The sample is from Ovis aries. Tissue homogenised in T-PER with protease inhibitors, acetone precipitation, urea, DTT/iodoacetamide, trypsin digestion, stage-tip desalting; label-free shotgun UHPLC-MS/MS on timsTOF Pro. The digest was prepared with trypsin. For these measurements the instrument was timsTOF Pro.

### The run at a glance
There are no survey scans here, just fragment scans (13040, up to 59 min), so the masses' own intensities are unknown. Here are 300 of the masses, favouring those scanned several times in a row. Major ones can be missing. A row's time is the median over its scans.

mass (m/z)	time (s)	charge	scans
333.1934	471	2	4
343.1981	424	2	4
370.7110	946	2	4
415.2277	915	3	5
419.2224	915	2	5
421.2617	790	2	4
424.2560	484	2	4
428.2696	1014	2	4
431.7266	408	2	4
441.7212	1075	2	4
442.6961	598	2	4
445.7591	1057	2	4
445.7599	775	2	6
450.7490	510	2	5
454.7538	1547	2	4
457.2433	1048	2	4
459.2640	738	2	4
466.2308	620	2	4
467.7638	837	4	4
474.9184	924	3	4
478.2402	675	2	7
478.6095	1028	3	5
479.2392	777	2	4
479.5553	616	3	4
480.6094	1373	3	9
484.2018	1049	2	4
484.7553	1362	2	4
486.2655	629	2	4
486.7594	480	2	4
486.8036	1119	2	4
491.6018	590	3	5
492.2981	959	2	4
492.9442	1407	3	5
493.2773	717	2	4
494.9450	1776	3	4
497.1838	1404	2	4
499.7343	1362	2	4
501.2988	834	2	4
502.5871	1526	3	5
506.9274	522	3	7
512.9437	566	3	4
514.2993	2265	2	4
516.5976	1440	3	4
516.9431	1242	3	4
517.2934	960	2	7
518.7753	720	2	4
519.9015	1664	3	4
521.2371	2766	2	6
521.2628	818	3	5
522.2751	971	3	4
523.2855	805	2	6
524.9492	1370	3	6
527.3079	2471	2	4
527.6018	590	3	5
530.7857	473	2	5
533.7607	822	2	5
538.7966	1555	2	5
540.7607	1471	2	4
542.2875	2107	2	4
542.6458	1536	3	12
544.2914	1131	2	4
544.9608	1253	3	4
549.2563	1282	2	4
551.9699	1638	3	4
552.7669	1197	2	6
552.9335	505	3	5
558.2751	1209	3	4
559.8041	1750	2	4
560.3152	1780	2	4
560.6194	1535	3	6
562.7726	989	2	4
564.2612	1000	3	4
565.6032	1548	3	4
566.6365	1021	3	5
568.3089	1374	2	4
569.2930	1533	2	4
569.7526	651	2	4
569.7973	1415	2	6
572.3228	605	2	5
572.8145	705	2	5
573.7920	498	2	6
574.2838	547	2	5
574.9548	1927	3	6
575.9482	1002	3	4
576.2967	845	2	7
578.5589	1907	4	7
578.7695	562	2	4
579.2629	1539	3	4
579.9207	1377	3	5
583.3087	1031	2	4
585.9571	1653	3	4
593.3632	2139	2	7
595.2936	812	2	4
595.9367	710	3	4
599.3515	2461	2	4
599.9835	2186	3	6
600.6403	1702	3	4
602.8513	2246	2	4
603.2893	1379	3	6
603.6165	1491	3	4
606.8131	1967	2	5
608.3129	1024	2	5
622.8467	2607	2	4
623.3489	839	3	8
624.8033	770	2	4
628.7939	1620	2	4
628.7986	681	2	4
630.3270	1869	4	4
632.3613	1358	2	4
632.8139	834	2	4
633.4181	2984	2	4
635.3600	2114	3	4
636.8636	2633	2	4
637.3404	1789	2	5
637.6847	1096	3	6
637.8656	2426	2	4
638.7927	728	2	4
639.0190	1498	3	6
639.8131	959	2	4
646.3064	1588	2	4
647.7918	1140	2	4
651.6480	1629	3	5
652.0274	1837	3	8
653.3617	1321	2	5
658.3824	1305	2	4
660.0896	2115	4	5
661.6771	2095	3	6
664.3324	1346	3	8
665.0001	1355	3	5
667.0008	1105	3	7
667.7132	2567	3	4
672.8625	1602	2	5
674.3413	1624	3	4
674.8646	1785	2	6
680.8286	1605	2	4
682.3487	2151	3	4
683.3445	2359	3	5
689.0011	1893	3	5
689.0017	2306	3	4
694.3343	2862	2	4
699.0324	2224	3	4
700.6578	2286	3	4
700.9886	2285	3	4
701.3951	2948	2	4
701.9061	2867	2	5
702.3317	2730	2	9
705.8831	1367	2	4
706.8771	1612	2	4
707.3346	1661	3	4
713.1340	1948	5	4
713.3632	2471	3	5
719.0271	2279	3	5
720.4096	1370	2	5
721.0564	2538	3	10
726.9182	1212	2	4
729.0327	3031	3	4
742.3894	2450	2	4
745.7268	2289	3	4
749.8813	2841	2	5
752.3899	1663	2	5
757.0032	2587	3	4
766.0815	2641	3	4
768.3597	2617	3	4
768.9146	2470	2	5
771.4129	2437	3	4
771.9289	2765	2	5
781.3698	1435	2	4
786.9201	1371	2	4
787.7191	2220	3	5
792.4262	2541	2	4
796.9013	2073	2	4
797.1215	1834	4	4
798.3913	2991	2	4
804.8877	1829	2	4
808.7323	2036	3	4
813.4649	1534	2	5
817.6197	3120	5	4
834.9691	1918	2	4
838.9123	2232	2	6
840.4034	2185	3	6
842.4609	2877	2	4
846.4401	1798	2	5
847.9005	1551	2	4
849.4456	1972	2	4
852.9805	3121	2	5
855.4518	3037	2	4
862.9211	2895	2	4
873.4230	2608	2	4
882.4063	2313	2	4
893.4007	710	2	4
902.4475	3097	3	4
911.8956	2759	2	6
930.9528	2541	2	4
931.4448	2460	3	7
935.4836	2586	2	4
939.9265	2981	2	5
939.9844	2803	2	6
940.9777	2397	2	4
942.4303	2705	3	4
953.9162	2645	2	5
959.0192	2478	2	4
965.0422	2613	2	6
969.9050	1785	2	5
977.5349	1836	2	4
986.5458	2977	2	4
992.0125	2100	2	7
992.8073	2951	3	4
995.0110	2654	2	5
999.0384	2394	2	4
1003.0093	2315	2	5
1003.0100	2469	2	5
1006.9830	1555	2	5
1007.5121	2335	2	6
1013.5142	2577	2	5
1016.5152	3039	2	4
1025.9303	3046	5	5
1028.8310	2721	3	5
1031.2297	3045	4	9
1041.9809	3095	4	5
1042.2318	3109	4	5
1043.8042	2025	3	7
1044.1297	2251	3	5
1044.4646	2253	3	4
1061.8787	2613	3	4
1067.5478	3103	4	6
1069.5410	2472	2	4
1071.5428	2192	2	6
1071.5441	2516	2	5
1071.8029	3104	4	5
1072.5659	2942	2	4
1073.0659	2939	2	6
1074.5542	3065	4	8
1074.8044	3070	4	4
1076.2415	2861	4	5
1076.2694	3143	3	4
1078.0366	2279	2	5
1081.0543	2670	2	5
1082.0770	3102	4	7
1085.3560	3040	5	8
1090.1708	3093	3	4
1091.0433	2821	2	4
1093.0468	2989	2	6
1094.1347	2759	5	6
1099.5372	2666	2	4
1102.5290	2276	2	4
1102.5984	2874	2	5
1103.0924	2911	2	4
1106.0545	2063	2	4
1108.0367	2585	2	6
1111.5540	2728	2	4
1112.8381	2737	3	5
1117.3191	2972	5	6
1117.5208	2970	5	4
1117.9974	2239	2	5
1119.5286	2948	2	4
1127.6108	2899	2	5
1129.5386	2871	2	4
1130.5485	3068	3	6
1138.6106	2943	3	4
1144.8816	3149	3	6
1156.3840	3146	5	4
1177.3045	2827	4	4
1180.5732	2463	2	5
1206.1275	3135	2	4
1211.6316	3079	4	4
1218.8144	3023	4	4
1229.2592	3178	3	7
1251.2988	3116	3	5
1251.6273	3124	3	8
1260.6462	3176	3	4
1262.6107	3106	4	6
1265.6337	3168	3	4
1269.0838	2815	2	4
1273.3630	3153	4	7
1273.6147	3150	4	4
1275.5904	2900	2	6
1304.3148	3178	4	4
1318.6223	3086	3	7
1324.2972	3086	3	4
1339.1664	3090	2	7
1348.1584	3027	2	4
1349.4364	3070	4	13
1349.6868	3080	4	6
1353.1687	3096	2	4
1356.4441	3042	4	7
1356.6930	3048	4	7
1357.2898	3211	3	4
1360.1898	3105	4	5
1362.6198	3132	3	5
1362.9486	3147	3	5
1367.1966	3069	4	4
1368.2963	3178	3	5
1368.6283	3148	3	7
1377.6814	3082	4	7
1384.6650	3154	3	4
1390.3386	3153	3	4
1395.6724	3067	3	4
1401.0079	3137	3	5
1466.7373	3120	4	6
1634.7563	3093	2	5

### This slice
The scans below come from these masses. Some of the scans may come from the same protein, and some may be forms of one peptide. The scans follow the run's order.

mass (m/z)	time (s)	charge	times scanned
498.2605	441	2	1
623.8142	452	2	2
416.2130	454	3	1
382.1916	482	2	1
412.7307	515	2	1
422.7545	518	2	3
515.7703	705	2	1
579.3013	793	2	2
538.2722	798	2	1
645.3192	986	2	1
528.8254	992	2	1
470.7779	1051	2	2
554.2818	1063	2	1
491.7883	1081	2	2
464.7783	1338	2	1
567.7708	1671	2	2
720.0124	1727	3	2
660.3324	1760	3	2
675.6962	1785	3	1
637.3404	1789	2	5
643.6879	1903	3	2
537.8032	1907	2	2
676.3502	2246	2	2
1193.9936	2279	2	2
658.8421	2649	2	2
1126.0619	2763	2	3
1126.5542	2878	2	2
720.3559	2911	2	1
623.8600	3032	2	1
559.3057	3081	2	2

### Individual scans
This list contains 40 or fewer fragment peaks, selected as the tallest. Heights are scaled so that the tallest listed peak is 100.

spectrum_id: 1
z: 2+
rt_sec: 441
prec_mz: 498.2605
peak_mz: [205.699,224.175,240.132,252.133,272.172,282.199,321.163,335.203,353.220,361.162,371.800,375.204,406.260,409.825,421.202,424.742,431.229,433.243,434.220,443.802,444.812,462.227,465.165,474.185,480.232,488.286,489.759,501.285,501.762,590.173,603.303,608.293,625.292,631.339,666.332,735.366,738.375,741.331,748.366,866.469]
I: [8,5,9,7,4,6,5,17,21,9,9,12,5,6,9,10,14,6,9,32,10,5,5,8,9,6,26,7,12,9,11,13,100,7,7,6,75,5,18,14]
Interpreted peaks: [(462.227, "y4"), (625.292, "y5"), (738.375, "y6"), (866.469, "y7"), (240.132, "b2-18"), (353.220, "b3-18")]
Top hit: EKIYSAER (0.99)

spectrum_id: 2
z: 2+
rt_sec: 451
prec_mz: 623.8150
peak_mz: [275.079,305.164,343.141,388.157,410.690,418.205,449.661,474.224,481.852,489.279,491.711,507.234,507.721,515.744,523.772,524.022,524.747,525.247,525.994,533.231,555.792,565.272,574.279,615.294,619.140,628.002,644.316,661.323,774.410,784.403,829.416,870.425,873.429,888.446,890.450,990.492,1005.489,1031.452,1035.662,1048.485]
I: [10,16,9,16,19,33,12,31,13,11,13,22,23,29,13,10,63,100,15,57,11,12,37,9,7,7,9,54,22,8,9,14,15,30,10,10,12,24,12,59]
Interpreted peaks: [(418.205, "y3"), (533.231, "y4"), (661.323, "y5"), (774.410, "y6"), (888.446, "y7"), (1048.485, "y8"), (524.747, "y8^2"), (574.279, "y9^2"), (829.416, "b7"), (1031.452, "y8-17"), (515.744, "y8-18^2"), (565.272, "y9-18^2"), (615.294, "p-17^2"), (275.079, "C(cam)N internal")]
Top hit: VVC(cam)NIKDNER (0.99)

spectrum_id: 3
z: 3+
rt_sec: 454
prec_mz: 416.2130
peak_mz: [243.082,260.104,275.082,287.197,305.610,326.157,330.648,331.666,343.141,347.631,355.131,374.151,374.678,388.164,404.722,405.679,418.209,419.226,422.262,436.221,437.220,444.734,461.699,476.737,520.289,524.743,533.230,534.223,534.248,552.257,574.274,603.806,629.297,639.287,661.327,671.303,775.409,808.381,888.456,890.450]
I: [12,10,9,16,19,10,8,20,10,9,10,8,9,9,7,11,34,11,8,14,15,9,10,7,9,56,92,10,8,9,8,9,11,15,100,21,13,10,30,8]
Same neutral mass as scan 2, in a different charge state and at about the same time. The peaks in common include scan 2's y3, y4, y5, y7, y8^2 and y9^2.
Interpreted peaks: [(418.209, "y3"), (533.230, "y4"), (661.327, "y5"), (888.456, "y7"), (444.734, "y7^2"), (524.743, "y8^2"), (574.274, "y9^2"), (436.221, "y7-17^2"), (275.082, "C(cam)N internal"), (374.151, "VC(cam)N internal"), (388.164, "C(cam)NI internal")]
Top hit: VVC(cam)NIKDNER (0.99)

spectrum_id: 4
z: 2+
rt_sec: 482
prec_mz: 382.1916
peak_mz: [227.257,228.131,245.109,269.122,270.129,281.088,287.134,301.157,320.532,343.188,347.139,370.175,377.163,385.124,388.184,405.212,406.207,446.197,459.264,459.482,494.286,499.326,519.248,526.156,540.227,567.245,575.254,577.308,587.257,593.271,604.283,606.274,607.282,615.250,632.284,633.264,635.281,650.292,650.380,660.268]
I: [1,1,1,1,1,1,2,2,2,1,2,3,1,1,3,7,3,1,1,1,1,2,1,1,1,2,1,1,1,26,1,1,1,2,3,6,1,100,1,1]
Interpreted peaks: [(405.212, "y3"), (593.271, "y5"), (650.292, "y6"), (228.131, "b3"), (287.134, "y2-17"), (388.184, "y3-17"), (575.254, "y5-18"), (632.284, "y6-18"), (633.264, "y6-17"), (347.139, "GGMT internal")]
Top hit: IGGMTER (0.99)

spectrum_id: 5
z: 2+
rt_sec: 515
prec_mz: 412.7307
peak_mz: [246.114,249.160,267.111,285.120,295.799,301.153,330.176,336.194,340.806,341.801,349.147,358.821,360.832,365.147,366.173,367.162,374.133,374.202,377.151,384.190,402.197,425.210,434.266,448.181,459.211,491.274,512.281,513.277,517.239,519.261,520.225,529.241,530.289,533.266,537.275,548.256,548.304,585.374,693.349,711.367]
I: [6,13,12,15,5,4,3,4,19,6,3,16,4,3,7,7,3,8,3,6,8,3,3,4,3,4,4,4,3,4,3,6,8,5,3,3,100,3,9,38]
Interpreted peaks: [(434.266, "y4"), (491.274, "y5"), (548.304, "y6"), (711.367, "y7"), (530.289, "y6-18"), (693.349, "y7-18"), (249.160, "a2"), (365.147, "YGGS internal")]
Top hit: LYGGSTVK (0.98)

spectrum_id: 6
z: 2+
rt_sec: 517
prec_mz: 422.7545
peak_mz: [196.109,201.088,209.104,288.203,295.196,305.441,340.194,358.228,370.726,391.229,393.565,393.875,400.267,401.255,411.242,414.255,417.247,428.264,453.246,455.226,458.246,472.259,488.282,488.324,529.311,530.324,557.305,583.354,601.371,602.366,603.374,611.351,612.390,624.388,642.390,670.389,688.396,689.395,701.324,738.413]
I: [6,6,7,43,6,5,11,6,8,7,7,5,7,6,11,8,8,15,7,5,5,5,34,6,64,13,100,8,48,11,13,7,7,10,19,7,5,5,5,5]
Interpreted peaks: [(288.203, "y2"), (417.247, "y3"), (488.282, "y4"), (601.371, "y5"), (428.264, "b4"), (557.305, "b5"), (670.389, "b6"), (583.354, "y5-18"), (370.726, "y6-17^2"), (340.194, "b3-17"), (411.242, "b4-17"), (400.267, "a4"), (529.311, "a5"), (642.390, "a6"), (201.088, "AE internal")]
Top hit: SRLAELR (0.99)

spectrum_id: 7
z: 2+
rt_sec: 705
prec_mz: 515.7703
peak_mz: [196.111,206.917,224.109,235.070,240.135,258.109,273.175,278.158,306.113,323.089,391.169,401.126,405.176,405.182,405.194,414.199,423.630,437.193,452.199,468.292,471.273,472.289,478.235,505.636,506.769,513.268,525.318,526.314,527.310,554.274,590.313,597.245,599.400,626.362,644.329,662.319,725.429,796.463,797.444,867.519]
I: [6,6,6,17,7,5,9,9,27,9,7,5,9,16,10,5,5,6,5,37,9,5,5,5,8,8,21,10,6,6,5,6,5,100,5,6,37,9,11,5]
Interpreted peaks: [(468.292, "y4"), (525.318, "y5"), (626.362, "y6"), (725.429, "y7"), (796.463, "y8"), (235.070, "b2"), (306.113, "b3"), (405.182, "b4"), (506.769, "p-18^2")]
Top hit: M(ox)SAVTGPVPR (0.99)

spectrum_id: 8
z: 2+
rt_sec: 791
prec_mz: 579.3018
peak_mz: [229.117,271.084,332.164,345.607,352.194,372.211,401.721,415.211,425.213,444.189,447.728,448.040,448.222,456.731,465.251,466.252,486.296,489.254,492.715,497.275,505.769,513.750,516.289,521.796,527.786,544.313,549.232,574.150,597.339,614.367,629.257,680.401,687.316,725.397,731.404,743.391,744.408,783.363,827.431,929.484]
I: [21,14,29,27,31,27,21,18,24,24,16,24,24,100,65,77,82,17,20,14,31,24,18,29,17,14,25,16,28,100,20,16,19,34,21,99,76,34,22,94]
Interpreted peaks: [(486.296, "y5"), (614.367, "y6"), (743.391, "y7"), (372.211, "y7^2"), (929.484, "y8"), (465.251, "y8^2"), (521.796, "y9^2"), (229.117, "b2"), (597.339, "y6-17"), (725.397, "y7-18"), (456.731, "y8-17^2"), (783.363, "b6-17"), (444.189, "WEQ internal")]
Top hit: DLWEQKGGPK (0.98)

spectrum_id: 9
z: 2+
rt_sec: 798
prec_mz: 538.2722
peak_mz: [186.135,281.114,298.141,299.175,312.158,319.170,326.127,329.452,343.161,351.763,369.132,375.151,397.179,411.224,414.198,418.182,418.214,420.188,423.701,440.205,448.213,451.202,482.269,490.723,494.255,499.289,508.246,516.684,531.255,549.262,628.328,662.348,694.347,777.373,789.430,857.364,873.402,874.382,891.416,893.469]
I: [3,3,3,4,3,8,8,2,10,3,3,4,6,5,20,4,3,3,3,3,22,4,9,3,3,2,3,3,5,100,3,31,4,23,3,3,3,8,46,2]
Interpreted peaks: [(319.170, "y3"), (448.213, "y4"), (549.262, "y5"), (662.348, "y6"), (777.373, "y7"), (891.416, "y8"), (299.175, "b3"), (414.198, "b4"), (628.328, "b6"), (531.255, "y5-18"), (873.402, "y8-18"), (874.382, "y8-17"), (343.161, "LND internal"), (375.151, "TESG internal")]
Top hit: ALNDITESGR (0.99)

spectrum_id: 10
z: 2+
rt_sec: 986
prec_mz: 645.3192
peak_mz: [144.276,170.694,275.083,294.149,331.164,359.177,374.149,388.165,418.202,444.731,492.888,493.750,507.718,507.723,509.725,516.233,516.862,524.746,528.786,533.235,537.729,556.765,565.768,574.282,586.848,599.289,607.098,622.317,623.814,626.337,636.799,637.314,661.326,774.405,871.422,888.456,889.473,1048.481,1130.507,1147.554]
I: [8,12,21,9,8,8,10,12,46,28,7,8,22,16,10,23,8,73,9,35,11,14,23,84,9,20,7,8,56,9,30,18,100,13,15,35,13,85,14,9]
Relative to scan 3, the neutral mass is about 43.01 Da heavier. Recurring here: scan 3's y3, y4, y5, y7, y7^2, y8^2 and y9^2.
Interpreted peaks: [(418.202, "y3"), (533.235, "y4"), (661.326, "y5"), (331.164, "y5^2"), (774.405, "y6"), (888.456, "y7"), (444.731, "y7^2"), (1048.481, "y8"), (524.746, "y8^2"), (1147.554, "y9"), (574.282, "y9^2"), (516.233, "b4"), (871.422, "y7-17"), (1130.507, "y9-17"), (565.768, "y9-17^2"), (636.799, "p-17^2"), (275.083, "C(cam)N internal"), (374.149, "VC(cam)N internal"), (388.165, "C(cam)NI internal")]
Top hit: (carb)-VVC(cam)NIKDNER (0.90)

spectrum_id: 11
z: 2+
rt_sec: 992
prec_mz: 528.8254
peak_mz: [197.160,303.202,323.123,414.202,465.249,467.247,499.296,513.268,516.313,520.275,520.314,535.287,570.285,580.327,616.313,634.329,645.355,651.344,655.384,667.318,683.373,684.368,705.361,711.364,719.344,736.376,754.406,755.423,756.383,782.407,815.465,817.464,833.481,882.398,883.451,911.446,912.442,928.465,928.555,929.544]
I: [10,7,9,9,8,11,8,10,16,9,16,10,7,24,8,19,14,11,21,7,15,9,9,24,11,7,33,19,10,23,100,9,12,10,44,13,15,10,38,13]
Interpreted peaks: [(303.202, "y3"), (516.313, "y5"), (645.355, "y6"), (815.465, "y8"), (928.555, "y9"), (655.384, "b6"), (499.296, "y5-17"), (520.314, "p-17^2"), (414.202, "GLEN internal")]
Top hit: KIGLENVGVK (0.99)

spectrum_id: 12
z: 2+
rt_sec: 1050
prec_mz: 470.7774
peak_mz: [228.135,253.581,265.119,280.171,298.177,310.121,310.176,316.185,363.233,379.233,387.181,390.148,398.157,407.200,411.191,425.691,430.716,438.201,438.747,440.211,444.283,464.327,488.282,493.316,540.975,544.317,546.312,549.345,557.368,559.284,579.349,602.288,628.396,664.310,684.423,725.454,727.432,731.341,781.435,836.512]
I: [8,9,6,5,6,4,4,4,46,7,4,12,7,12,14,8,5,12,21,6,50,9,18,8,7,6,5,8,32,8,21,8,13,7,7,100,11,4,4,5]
Interpreted peaks: [(444.283, "y4"), (557.368, "y5"), (628.396, "y6"), (725.454, "y7"), (363.233, "y7^2"), (298.177, "PIS internal"), (379.233, "PALP internal"), (579.349, "PALPIS internal")]
Top hit: SQPALPISK (0.99)

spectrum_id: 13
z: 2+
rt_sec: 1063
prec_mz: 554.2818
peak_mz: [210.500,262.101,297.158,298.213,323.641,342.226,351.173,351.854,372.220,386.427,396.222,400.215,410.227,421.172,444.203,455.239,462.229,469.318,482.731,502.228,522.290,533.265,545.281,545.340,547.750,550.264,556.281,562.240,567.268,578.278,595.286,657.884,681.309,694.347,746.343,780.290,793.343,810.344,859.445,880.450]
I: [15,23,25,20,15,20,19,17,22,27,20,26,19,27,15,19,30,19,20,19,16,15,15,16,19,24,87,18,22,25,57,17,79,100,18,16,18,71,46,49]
Interpreted peaks: [(550.264, "y4"), (681.309, "y5"), (810.344, "y6"), (462.229, "y7^2"), (298.213, "b3"), (545.281, "p-18^2")]
Top hit: ALLEMQQM(ox)K (0.95)

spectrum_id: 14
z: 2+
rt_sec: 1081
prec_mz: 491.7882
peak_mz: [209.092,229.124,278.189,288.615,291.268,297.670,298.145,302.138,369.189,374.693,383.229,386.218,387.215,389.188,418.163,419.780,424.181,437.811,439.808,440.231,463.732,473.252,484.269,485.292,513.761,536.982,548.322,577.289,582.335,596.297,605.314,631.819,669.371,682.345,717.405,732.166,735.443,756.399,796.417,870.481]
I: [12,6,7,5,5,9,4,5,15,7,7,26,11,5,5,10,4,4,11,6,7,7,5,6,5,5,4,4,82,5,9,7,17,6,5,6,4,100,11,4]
Interpreted peaks: [(386.218, "y4"), (485.292, "y5"), (582.335, "y6"), (669.371, "y7"), (756.399, "y8"), (369.189, "y4-17"), (383.229, "b4-18")]
Top hit: LLSSPVPGGR (0.99)

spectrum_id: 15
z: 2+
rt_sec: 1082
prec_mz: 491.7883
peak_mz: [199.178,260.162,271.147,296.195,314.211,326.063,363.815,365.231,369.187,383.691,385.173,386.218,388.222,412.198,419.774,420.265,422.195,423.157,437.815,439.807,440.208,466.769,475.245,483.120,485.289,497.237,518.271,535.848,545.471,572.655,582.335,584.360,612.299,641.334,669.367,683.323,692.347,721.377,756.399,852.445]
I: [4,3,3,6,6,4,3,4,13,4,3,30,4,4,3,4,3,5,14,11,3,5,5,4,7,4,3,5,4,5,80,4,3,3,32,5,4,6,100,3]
The same precursor as scan 14 and at about the same time. Shared peaks include scan 14's y4, y5, y6, y7 and y8.
Interpreted peaks: [(386.218, "y4"), (485.289, "y5"), (582.335, "y6"), (669.367, "y7"), (756.399, "y8"), (314.211, "b3"), (369.187, "y4-17"), (852.445, "y9-17"), (296.195, "b3-18"), (199.178, "a2")]
Top hit: LLSSPVPGGR (0.99)

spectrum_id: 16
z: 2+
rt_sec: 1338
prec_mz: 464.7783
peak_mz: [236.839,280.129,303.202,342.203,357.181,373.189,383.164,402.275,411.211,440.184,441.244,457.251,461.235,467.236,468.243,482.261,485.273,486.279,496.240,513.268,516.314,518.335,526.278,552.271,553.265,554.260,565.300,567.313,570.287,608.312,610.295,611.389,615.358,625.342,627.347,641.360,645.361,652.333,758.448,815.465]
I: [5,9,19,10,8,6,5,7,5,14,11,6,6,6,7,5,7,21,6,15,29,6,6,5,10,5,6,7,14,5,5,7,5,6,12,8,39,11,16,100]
Against scan 11, this peptide measures about 128.09 Da lighter. The peaks in common include that scan's y3, y5, y6 and y8.
Interpreted peaks: [(303.202, "y3"), (402.275, "y4"), (516.314, "y5"), (645.361, "y6"), (758.448, "y7"), (815.465, "y8"), (627.347, "y6-18"), (357.181, "LEN internal")]
Top hit: IGLENVGVK (0.99)

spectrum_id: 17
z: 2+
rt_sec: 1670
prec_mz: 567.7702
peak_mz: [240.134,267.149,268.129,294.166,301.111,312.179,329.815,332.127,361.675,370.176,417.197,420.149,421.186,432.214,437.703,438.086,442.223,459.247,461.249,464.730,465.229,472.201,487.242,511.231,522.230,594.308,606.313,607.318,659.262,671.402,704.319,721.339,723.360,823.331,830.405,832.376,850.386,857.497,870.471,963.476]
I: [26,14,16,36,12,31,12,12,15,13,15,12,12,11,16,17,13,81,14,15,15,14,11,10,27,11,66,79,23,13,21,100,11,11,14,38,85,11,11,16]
Interpreted peaks: [(312.179, "y2"), (459.247, "y3"), (606.313, "y4"), (721.339, "y5"), (850.386, "y6"), (963.476, "y7"), (294.166, "y2-18"), (442.223, "y3-17"), (704.319, "y5-17"), (832.376, "y6-18"), (267.149, "b3-18"), (268.129, "b3-17"), (659.262, "b6-17"), (472.201, "b8-17^2")]
Top hit: GNLEDFFHR (0.99)

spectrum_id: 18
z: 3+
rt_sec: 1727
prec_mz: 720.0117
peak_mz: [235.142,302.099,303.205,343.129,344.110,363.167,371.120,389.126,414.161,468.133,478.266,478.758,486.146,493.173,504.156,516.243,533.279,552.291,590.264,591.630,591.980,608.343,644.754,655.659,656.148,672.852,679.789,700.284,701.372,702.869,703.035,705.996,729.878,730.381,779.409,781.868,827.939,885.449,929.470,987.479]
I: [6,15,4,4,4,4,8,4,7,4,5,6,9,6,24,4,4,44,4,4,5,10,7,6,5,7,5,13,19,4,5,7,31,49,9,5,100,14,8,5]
Interpreted peaks: [(478.266, "y10^2"), (608.343, "y12^2"), (672.852, "y13^2"), (701.372, "y14^2"), (729.878, "y15^2"), (779.409, "y16^2"), (827.939, "y17^2"), (885.449, "y18^2"), (302.099, "b3"), (389.126, "b4"), (504.156, "b5"), (700.284, "b7"), (371.120, "b4-18"), (486.146, "b5-18"), (730.381, "y15^2 13C")]
Top hit: ADDSDPVGGEFLAEGGGVRGPR (0.90)

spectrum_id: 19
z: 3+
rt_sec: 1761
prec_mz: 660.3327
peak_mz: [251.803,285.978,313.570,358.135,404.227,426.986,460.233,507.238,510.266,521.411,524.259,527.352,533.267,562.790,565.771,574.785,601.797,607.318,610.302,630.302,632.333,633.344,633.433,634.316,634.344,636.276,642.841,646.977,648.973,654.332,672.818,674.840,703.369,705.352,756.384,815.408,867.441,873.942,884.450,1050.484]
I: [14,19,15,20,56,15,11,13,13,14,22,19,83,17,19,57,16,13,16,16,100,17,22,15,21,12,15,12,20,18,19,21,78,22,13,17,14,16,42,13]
Interpreted peaks: [(404.227, "y4"), (533.267, "y5"), (632.333, "y6"), (703.369, "y7"), (756.384, "b6"), (884.450, "b7"), (524.259, "b8^2"), (574.785, "b9^2"), (867.441, "y15-17^2"), (565.771, "b9-18^2"), (630.302, "b10-17^2"), (654.332, "p-18^3")]
Top hit: IDERLEQYTQAVETAGR (0.99)

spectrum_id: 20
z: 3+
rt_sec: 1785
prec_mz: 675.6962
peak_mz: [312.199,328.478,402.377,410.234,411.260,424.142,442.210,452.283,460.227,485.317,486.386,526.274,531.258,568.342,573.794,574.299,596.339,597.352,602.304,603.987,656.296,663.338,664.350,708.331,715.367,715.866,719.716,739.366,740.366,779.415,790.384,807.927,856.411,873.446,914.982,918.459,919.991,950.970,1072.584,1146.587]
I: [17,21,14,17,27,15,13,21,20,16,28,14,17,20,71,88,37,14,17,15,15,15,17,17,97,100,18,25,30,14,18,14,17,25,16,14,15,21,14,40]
Interpreted peaks: [(602.304, "y5"), (739.366, "y6"), (1146.587, "y11"), (573.794, "y11^2"), (715.367, "y14^2"), (779.415, "y15^2"), (807.927, "y16^2"), (411.260, "b4"), (596.339, "b6"), (918.459, "y8-17"), (1072.584, "b12-18"), (568.342, "a6"), (574.299, "y11^2 13C"), (715.866, "y14^2 13C")]
Top hit: TPIVGQPSVPGGPVHLC(cam)PGR (0.90)

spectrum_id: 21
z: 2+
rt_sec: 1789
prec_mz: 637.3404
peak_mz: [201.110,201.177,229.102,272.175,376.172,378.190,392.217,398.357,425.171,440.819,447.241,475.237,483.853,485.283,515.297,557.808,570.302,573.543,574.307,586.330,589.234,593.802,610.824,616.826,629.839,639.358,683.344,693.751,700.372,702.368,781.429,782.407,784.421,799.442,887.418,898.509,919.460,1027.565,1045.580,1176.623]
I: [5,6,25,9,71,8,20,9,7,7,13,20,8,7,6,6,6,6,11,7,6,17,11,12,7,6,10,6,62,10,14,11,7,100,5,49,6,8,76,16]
Interpreted peaks: [(272.175, "y2"), (485.283, "y4"), (586.330, "y5"), (700.372, "y6"), (799.442, "y7"), (898.509, "y8"), (1045.580, "y9"), (1176.623, "y10"), (229.102, "b2"), (376.172, "b3"), (475.237, "b4"), (574.307, "b5"), (683.344, "y6-17"), (781.429, "y7-18"), (782.407, "y7-17"), (1027.565, "y9-18"), (447.241, "a4")]
Top hit: PMFVVNTNVPR (0.99)

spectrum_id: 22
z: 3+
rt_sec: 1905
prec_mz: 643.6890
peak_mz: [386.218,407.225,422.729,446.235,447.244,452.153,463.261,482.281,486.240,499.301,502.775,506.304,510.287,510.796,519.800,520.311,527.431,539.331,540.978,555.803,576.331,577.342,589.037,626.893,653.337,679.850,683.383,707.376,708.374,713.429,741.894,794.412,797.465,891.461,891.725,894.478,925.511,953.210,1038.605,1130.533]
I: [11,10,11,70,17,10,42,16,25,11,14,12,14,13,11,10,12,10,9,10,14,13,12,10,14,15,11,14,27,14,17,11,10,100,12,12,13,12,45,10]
Interpreted peaks: [(576.331, "y6"), (707.376, "y7"), (794.412, "y8"), (891.461, "y9"), (446.235, "y9^2"), (502.775, "y10^2"), (499.301, "b4"), (683.383, "b6"), (925.511, "b8"), (463.261, "b8^2"), (1038.605, "b9"), (519.800, "b9^2"), (510.796, "b9-18^2"), (386.218, "TRQ internal"), (486.240, "PSMAV internal")]
Top hit: LTRQPSIELPSMAVASTK (0.90)

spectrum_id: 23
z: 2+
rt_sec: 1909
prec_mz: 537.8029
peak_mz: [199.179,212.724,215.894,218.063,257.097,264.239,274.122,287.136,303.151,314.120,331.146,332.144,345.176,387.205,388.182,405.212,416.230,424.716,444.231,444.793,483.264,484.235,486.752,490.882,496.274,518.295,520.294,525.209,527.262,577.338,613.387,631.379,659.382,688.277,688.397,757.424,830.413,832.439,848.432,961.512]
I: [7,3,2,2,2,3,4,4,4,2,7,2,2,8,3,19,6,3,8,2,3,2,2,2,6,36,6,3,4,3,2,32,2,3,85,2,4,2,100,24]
Interpreted peaks: [(405.212, "y3"), (518.295, "y4"), (631.379, "y5"), (688.397, "y6"), (848.432, "y7"), (424.716, "y7^2"), (961.512, "y8"), (387.205, "b3"), (444.231, "b4"), (287.136, "y2-17"), (388.182, "y3-17"), (830.413, "y7-18"), (199.179, "a2"), (274.122, "LC(cam) internal"), (331.146, "LC(cam)G internal")]
Top hit: LLC(cam)GLLTER (0.99)

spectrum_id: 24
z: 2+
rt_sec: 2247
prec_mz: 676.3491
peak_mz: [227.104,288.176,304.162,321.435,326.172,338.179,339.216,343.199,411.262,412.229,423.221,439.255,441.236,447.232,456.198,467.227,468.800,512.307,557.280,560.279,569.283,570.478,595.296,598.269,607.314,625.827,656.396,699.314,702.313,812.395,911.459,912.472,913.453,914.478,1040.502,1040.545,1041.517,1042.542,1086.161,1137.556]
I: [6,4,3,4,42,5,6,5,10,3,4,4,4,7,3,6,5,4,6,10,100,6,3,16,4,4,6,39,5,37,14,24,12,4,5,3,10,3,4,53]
Interpreted peaks: [(338.179, "y2"), (467.227, "y3"), (598.269, "y4"), (699.314, "y5"), (812.395, "y6"), (911.459, "y7"), (1040.502, "y8"), (1137.556, "y9"), (569.283, "y9^2"), (625.827, "y10^2"), (441.236, "b4"), (447.232, "y7-18^2"), (560.279, "y9-18^2"), (423.221, "b4-18"), (227.104, "PE internal"), (326.172, "PEV internal"), (439.255, "LPEV internal")]
Top hit: TLPEVLTMEYR (0.99)

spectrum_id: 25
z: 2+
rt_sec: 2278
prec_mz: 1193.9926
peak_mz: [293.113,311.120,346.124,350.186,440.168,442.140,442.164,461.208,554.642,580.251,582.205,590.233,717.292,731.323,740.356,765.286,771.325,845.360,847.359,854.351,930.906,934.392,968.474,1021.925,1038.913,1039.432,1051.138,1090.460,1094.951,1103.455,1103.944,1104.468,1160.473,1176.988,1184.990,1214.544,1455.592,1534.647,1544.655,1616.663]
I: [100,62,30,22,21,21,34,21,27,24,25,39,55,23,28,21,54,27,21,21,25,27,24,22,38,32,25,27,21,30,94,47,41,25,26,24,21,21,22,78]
Interpreted peaks: [(311.120, "y2"), (440.168, "y3"), (771.325, "y6"), (934.392, "y7"), (1160.473, "y9"), (1455.592, "y12"), (442.164, "b3"), (717.292, "b5"), (845.360, "b6"), (1090.460, "b9"), (1616.663, "b13"), (930.906, "b15^2"), (1103.455, "b18^2"), (293.113, "y2-18"), (1021.925, "y17-18^2"), (1103.944, "y18-17^2"), (1094.951, "b18-17^2"), (1184.990, "p-18^2"), (346.124, "SEE internal"), (461.208, "PFSE internal")]
Top hit: YYDFQQSTGHPEYPFSEEY (0.99)

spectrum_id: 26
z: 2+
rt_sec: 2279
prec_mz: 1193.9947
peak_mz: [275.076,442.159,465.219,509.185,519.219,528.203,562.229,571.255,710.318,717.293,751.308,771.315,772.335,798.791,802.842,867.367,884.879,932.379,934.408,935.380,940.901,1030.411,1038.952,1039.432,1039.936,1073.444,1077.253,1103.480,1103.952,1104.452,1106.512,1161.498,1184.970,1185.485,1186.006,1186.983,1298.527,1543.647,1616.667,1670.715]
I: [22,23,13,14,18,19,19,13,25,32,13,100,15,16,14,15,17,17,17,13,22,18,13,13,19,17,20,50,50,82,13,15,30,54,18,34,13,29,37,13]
The same precursor as scan 25 and at about the same time. Recurring here: that scan's b3, b5, b13 and y6.
Interpreted peaks: [(771.315, "y6"), (1670.715, "y14"), (442.159, "b3"), (717.293, "b5"), (932.379, "b7"), (1616.667, "b13"), (1038.952, "b17^2"), (509.185, "y4-18"), (1103.952, "y18-17^2"), (1030.411, "b17-17^2"), (1184.970, "p-18^2"), (1185.485, "p-17^2"), (519.219, "DFQQ internal"), (1104.452, "y18-17^2 13C")]
Top hit: YYDFQQSTGHPEYPFSEEY (0.90)

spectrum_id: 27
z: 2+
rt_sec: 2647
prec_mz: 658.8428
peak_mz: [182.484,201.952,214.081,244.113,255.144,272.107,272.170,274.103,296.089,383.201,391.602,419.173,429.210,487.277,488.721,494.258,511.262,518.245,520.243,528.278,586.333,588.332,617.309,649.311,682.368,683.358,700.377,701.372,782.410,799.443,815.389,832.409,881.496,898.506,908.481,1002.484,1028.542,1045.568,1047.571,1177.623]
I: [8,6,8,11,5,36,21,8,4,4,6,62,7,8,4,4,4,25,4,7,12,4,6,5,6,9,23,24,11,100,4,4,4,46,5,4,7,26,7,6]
Compared with scan 21, this peptide measures about 43.00 Da heavier. Recurring here: that scan's y2, y5, y6, y7, y8 and y9. Shifted by that mass: that scan's b2 to 272.107, b3 to 419.173, b4 to 518.245, b5 to 617.309.
Interpreted peaks: [(272.170, "y2"), (586.333, "y5"), (700.377, "y6"), (799.443, "y7"), (898.506, "y8"), (1045.568, "y9"), (272.107, "b2"), (419.173, "b3"), (518.245, "b4"), (617.309, "b5"), (832.409, "b7"), (255.144, "y2-17"), (682.368, "y6-18"), (683.358, "y6-17"), (782.410, "y7-17"), (881.496, "y8-17"), (1028.542, "y9-17"), (815.389, "b7-17"), (244.113, "a2"), (429.210, "VNTN internal")]
Top hit: (carb)-PMFVVNTNVPR (0.90)

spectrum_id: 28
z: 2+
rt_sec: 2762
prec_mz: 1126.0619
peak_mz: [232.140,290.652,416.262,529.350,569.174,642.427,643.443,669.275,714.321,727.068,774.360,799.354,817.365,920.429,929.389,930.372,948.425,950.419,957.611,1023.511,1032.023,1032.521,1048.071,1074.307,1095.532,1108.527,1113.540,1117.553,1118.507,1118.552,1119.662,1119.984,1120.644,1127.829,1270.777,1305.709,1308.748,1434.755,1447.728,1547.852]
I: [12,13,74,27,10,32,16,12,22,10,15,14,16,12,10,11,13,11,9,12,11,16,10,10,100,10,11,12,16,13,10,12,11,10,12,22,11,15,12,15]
Interpreted peaks: [(232.140, "y2"), (416.262, "y4"), (529.350, "y5"), (642.427, "y6"), (1119.662, "y10"), (1305.709, "y12"), (1434.755, "y13"), (1547.852, "y14"), (1032.023, "y19^2"), (817.365, "b8"), (1023.511, "y19-17^2"), (799.354, "b8-18"), (929.389, "b9-17"), (1117.553, "p-17^2"), (1032.521, "y19^2 13C")]
Top hit: STNGDQTIEGEYNTVLLAIGR (0.90)

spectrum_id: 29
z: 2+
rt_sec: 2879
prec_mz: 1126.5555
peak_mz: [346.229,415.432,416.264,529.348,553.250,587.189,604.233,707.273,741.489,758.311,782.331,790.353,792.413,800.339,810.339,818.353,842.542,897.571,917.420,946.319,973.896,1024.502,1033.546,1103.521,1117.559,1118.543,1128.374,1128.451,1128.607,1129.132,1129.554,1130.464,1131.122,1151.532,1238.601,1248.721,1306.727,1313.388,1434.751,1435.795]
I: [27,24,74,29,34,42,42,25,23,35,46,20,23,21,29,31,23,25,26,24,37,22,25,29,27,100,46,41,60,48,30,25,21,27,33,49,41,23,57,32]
Against scan 28, the neutral mass is about 0.99 Da heavier. Shared peaks include that scan's y4, y5 and y13. Shifted by that mass: scan 28's b8 to 818.353.
Interpreted peaks: [(416.264, "y4"), (529.348, "y5"), (741.489, "y7"), (842.542, "y8"), (1434.751, "y13"), (604.233, "b6"), (818.353, "b8"), (587.189, "b6-17"), (800.339, "b8-18"), (790.353, "a8"), (1117.559, "p-18^2")]
Top hit: STN(deam)GDQTIEGEYNTVLLAIGR (0.70) or STNGDQ(deam)TIEGEYNTVLLAIGR (0.05) or none of these (0.25)
The peaks do not settle the modification site.

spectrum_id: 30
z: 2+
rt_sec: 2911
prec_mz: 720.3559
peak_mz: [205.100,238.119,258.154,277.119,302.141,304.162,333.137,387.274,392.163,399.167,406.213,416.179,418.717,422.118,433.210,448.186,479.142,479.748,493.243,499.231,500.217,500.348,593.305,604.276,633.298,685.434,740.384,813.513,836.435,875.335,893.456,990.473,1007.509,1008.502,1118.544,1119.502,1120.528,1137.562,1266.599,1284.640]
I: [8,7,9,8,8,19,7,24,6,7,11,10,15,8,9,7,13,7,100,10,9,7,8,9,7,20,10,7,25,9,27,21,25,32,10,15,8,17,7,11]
Interpreted peaks: [(304.162, "y2"), (433.210, "y3"), (893.456, "b7"), (1007.509, "b8"), (633.298, "b10^2"), (416.179, "y3-17"), (990.473, "b8-17"), (1118.544, "b9-18")]
Top hit: YSERKQTNEER (0.40) or none of these (0.60)

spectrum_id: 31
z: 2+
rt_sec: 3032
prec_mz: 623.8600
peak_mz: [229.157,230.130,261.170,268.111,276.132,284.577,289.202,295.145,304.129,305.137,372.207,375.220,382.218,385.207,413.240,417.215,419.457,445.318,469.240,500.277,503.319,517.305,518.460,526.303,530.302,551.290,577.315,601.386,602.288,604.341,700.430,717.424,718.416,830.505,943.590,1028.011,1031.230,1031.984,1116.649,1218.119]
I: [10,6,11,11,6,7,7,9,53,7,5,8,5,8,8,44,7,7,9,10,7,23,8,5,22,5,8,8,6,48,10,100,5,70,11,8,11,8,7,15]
Interpreted peaks: [(517.305, "y4"), (604.341, "y5"), (717.424, "y6"), (830.505, "y7"), (943.590, "y8"), (304.129, "b2"), (417.215, "b3"), (530.302, "b4"), (500.277, "y4-17"), (276.132, "a2"), (503.319, "YLLI internal")]
Top hit: (carb)-PYLLISTQIR (0.90)

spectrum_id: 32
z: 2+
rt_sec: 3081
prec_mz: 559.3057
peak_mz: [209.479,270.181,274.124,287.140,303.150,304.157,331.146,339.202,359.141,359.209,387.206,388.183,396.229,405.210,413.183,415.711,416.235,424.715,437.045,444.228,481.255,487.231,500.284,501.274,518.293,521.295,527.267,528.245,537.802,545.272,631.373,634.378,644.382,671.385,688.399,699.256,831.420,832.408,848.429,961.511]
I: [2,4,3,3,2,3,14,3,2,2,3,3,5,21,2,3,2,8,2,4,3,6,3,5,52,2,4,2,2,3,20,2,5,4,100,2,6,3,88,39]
Against scan 23, the neutral mass is about 43.01 Da heavier. Recurring here: that scan's y3, y4, y5, y6, y7, y7^2 and y8. Moved by the same mass: that scan's b4 to 487.231.
Interpreted peaks: [(304.157, "y2"), (405.210, "y3"), (518.293, "y4"), (631.373, "y5"), (688.399, "y6"), (848.429, "y7"), (424.715, "y7^2"), (961.511, "y8"), (481.255, "y8^2"), (270.181, "b2"), (487.231, "b4"), (287.140, "y2-17"), (388.183, "y3-17"), (500.284, "y4-18"), (501.274, "y4-17"), (415.711, "y7-18^2"), (444.228, "LC(cam)GL internal")]
Top hit: (carb)-LLC(cam)GLLTER (0.90)

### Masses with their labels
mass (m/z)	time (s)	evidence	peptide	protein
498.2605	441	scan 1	EKIYSAER	Thioredoxin reductase 1, cytoplasmic (A0A836D836)
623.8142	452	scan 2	VVC(cam)NIKDNER	Thioredoxin reductase 1, cytoplasmic (A0A836D836)
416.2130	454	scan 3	VVC(cam)NIKDNER	Thioredoxin reductase 1, cytoplasmic (A0A836D836)
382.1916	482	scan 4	IGGMTER	Fumarate hydratase, mitochondrial (C5IWV1)
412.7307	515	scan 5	LYGGSTVK	Thioredoxin reductase 1, cytoplasmic (A0A836D836)
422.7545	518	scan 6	SRLAELR	Dihydropyrimidinase-related protein 2 (A0A6P3YJ75)
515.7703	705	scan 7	M(ox)SAVTGPVPR	Fibrinogen alpha chain (A0A835ZZ97)
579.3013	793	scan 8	DLWEQKGGPK	LSP1
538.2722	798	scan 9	ALNDITESGR	ITGB2
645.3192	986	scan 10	(carb)-VVC(cam)NIKDNER	Thioredoxin reductase 1, cytoplasmic (A0A836D836)
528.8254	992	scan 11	KIGLENVGVK	Thioredoxin reductase 1, cytoplasmic (A0A836D836)
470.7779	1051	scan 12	SQPALPISK	LSP1
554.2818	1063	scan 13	ALLEMQQM(ox)K	Fibrinogen alpha chain (A0A835ZZ97)
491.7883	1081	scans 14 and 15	LLSSPVPGGR	ITGB2
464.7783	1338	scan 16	IGLENVGVK	Thioredoxin reductase 1, cytoplasmic (A0A836D836)
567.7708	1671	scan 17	GNLEDFFHR	Fibrinogen alpha chain (A0A835ZZ97)
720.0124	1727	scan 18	ADDSDPVGGEFLAEGGGVRGPR	Fibrinogen alpha chain (A0A835ZZ97)
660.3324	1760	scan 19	IDERLEQYTQAVETAGR	LSP1
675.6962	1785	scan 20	TPIVGQPSVPGGPVHLC(cam)PGR	AHSG
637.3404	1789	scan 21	PMFVVNTNVPR	MIF
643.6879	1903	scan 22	LTRQPSIELPSMAVASTK	LSP1
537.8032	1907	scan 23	LLC(cam)GLLTER	MIF
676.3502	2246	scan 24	TLPEVLTMEYR	3-hydroxyisobutyryl-CoA hydrolase (A0A6P3E146)
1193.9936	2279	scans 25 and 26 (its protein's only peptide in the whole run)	YYDFQQSTGHPEYPFSEEY	NADP-dependent oxidoreductase domain-containing protein (A0A6P3E956) (rests on one peptide)
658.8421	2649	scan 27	(carb)-PMFVVNTNVPR	MIF
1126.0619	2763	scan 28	STNGDQTIEGEYNTVLLAIGR	Thioredoxin reductase 1, cytoplasmic (A0A836D836)
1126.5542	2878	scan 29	STN(deam)GDQTIEGEYNTVLLAIGR (uncertain)	Thioredoxin reductase 1, cytoplasmic (A0A836D836), if the peptide is right
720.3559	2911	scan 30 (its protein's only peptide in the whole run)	YSERKQTNEER (only a guess)	Uncharacterized protein (A0A835ZIT1), if the peptide is right (rests on one peptide)
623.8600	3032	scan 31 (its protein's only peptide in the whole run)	(carb)-PYLLISTQIR	GTP cyclohydrolase 1 feedback regulatory protein (A0A6P3E624) (rests on one peptide)
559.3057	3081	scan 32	(carb)-LLC(cam)GLLTER	MIF

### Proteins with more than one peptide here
- Scans 1, 2, 3, 5, 10, 11, 16 and 28: 6 peptides of Thioredoxin reductase 1, cytoplasmic (JEQ12_014746, A0A836D836). These scans cover residues 566-573, 690-710, 716-725, 774-781 and 842-851 of its 914 residues. Scan 29 may belong here too.
- Scans 7, 13, 17 and 18: 4 peptides of Fibrinogen alpha chain (JEQ12_007053, A0A835ZZ97). These scans cover residues 46-67, 255-264, 279-287 and 540-548 of its 655 residues.
- Scans 8, 12, 19 and 22: 4 peptides of Uncharacterized protein (LSP1, A0AC11EFC6). These scans cover residues 336-361, 365-382 and 413-422 of its 457 residues.
- Scans 9, 14 and 15: 2 peptides of Integrin beta-2 (ITGB2, Q6ECI6). These scans cover residues 156-165 and 652-661 of its 770 residues.
- Scans 21, 23, 27 and 32: 2 peptides of Macrophage migration inhibitory factor (MIF, Q1ZZU7). These scans cover residues 2-12 and 79-87 of its 115 residues.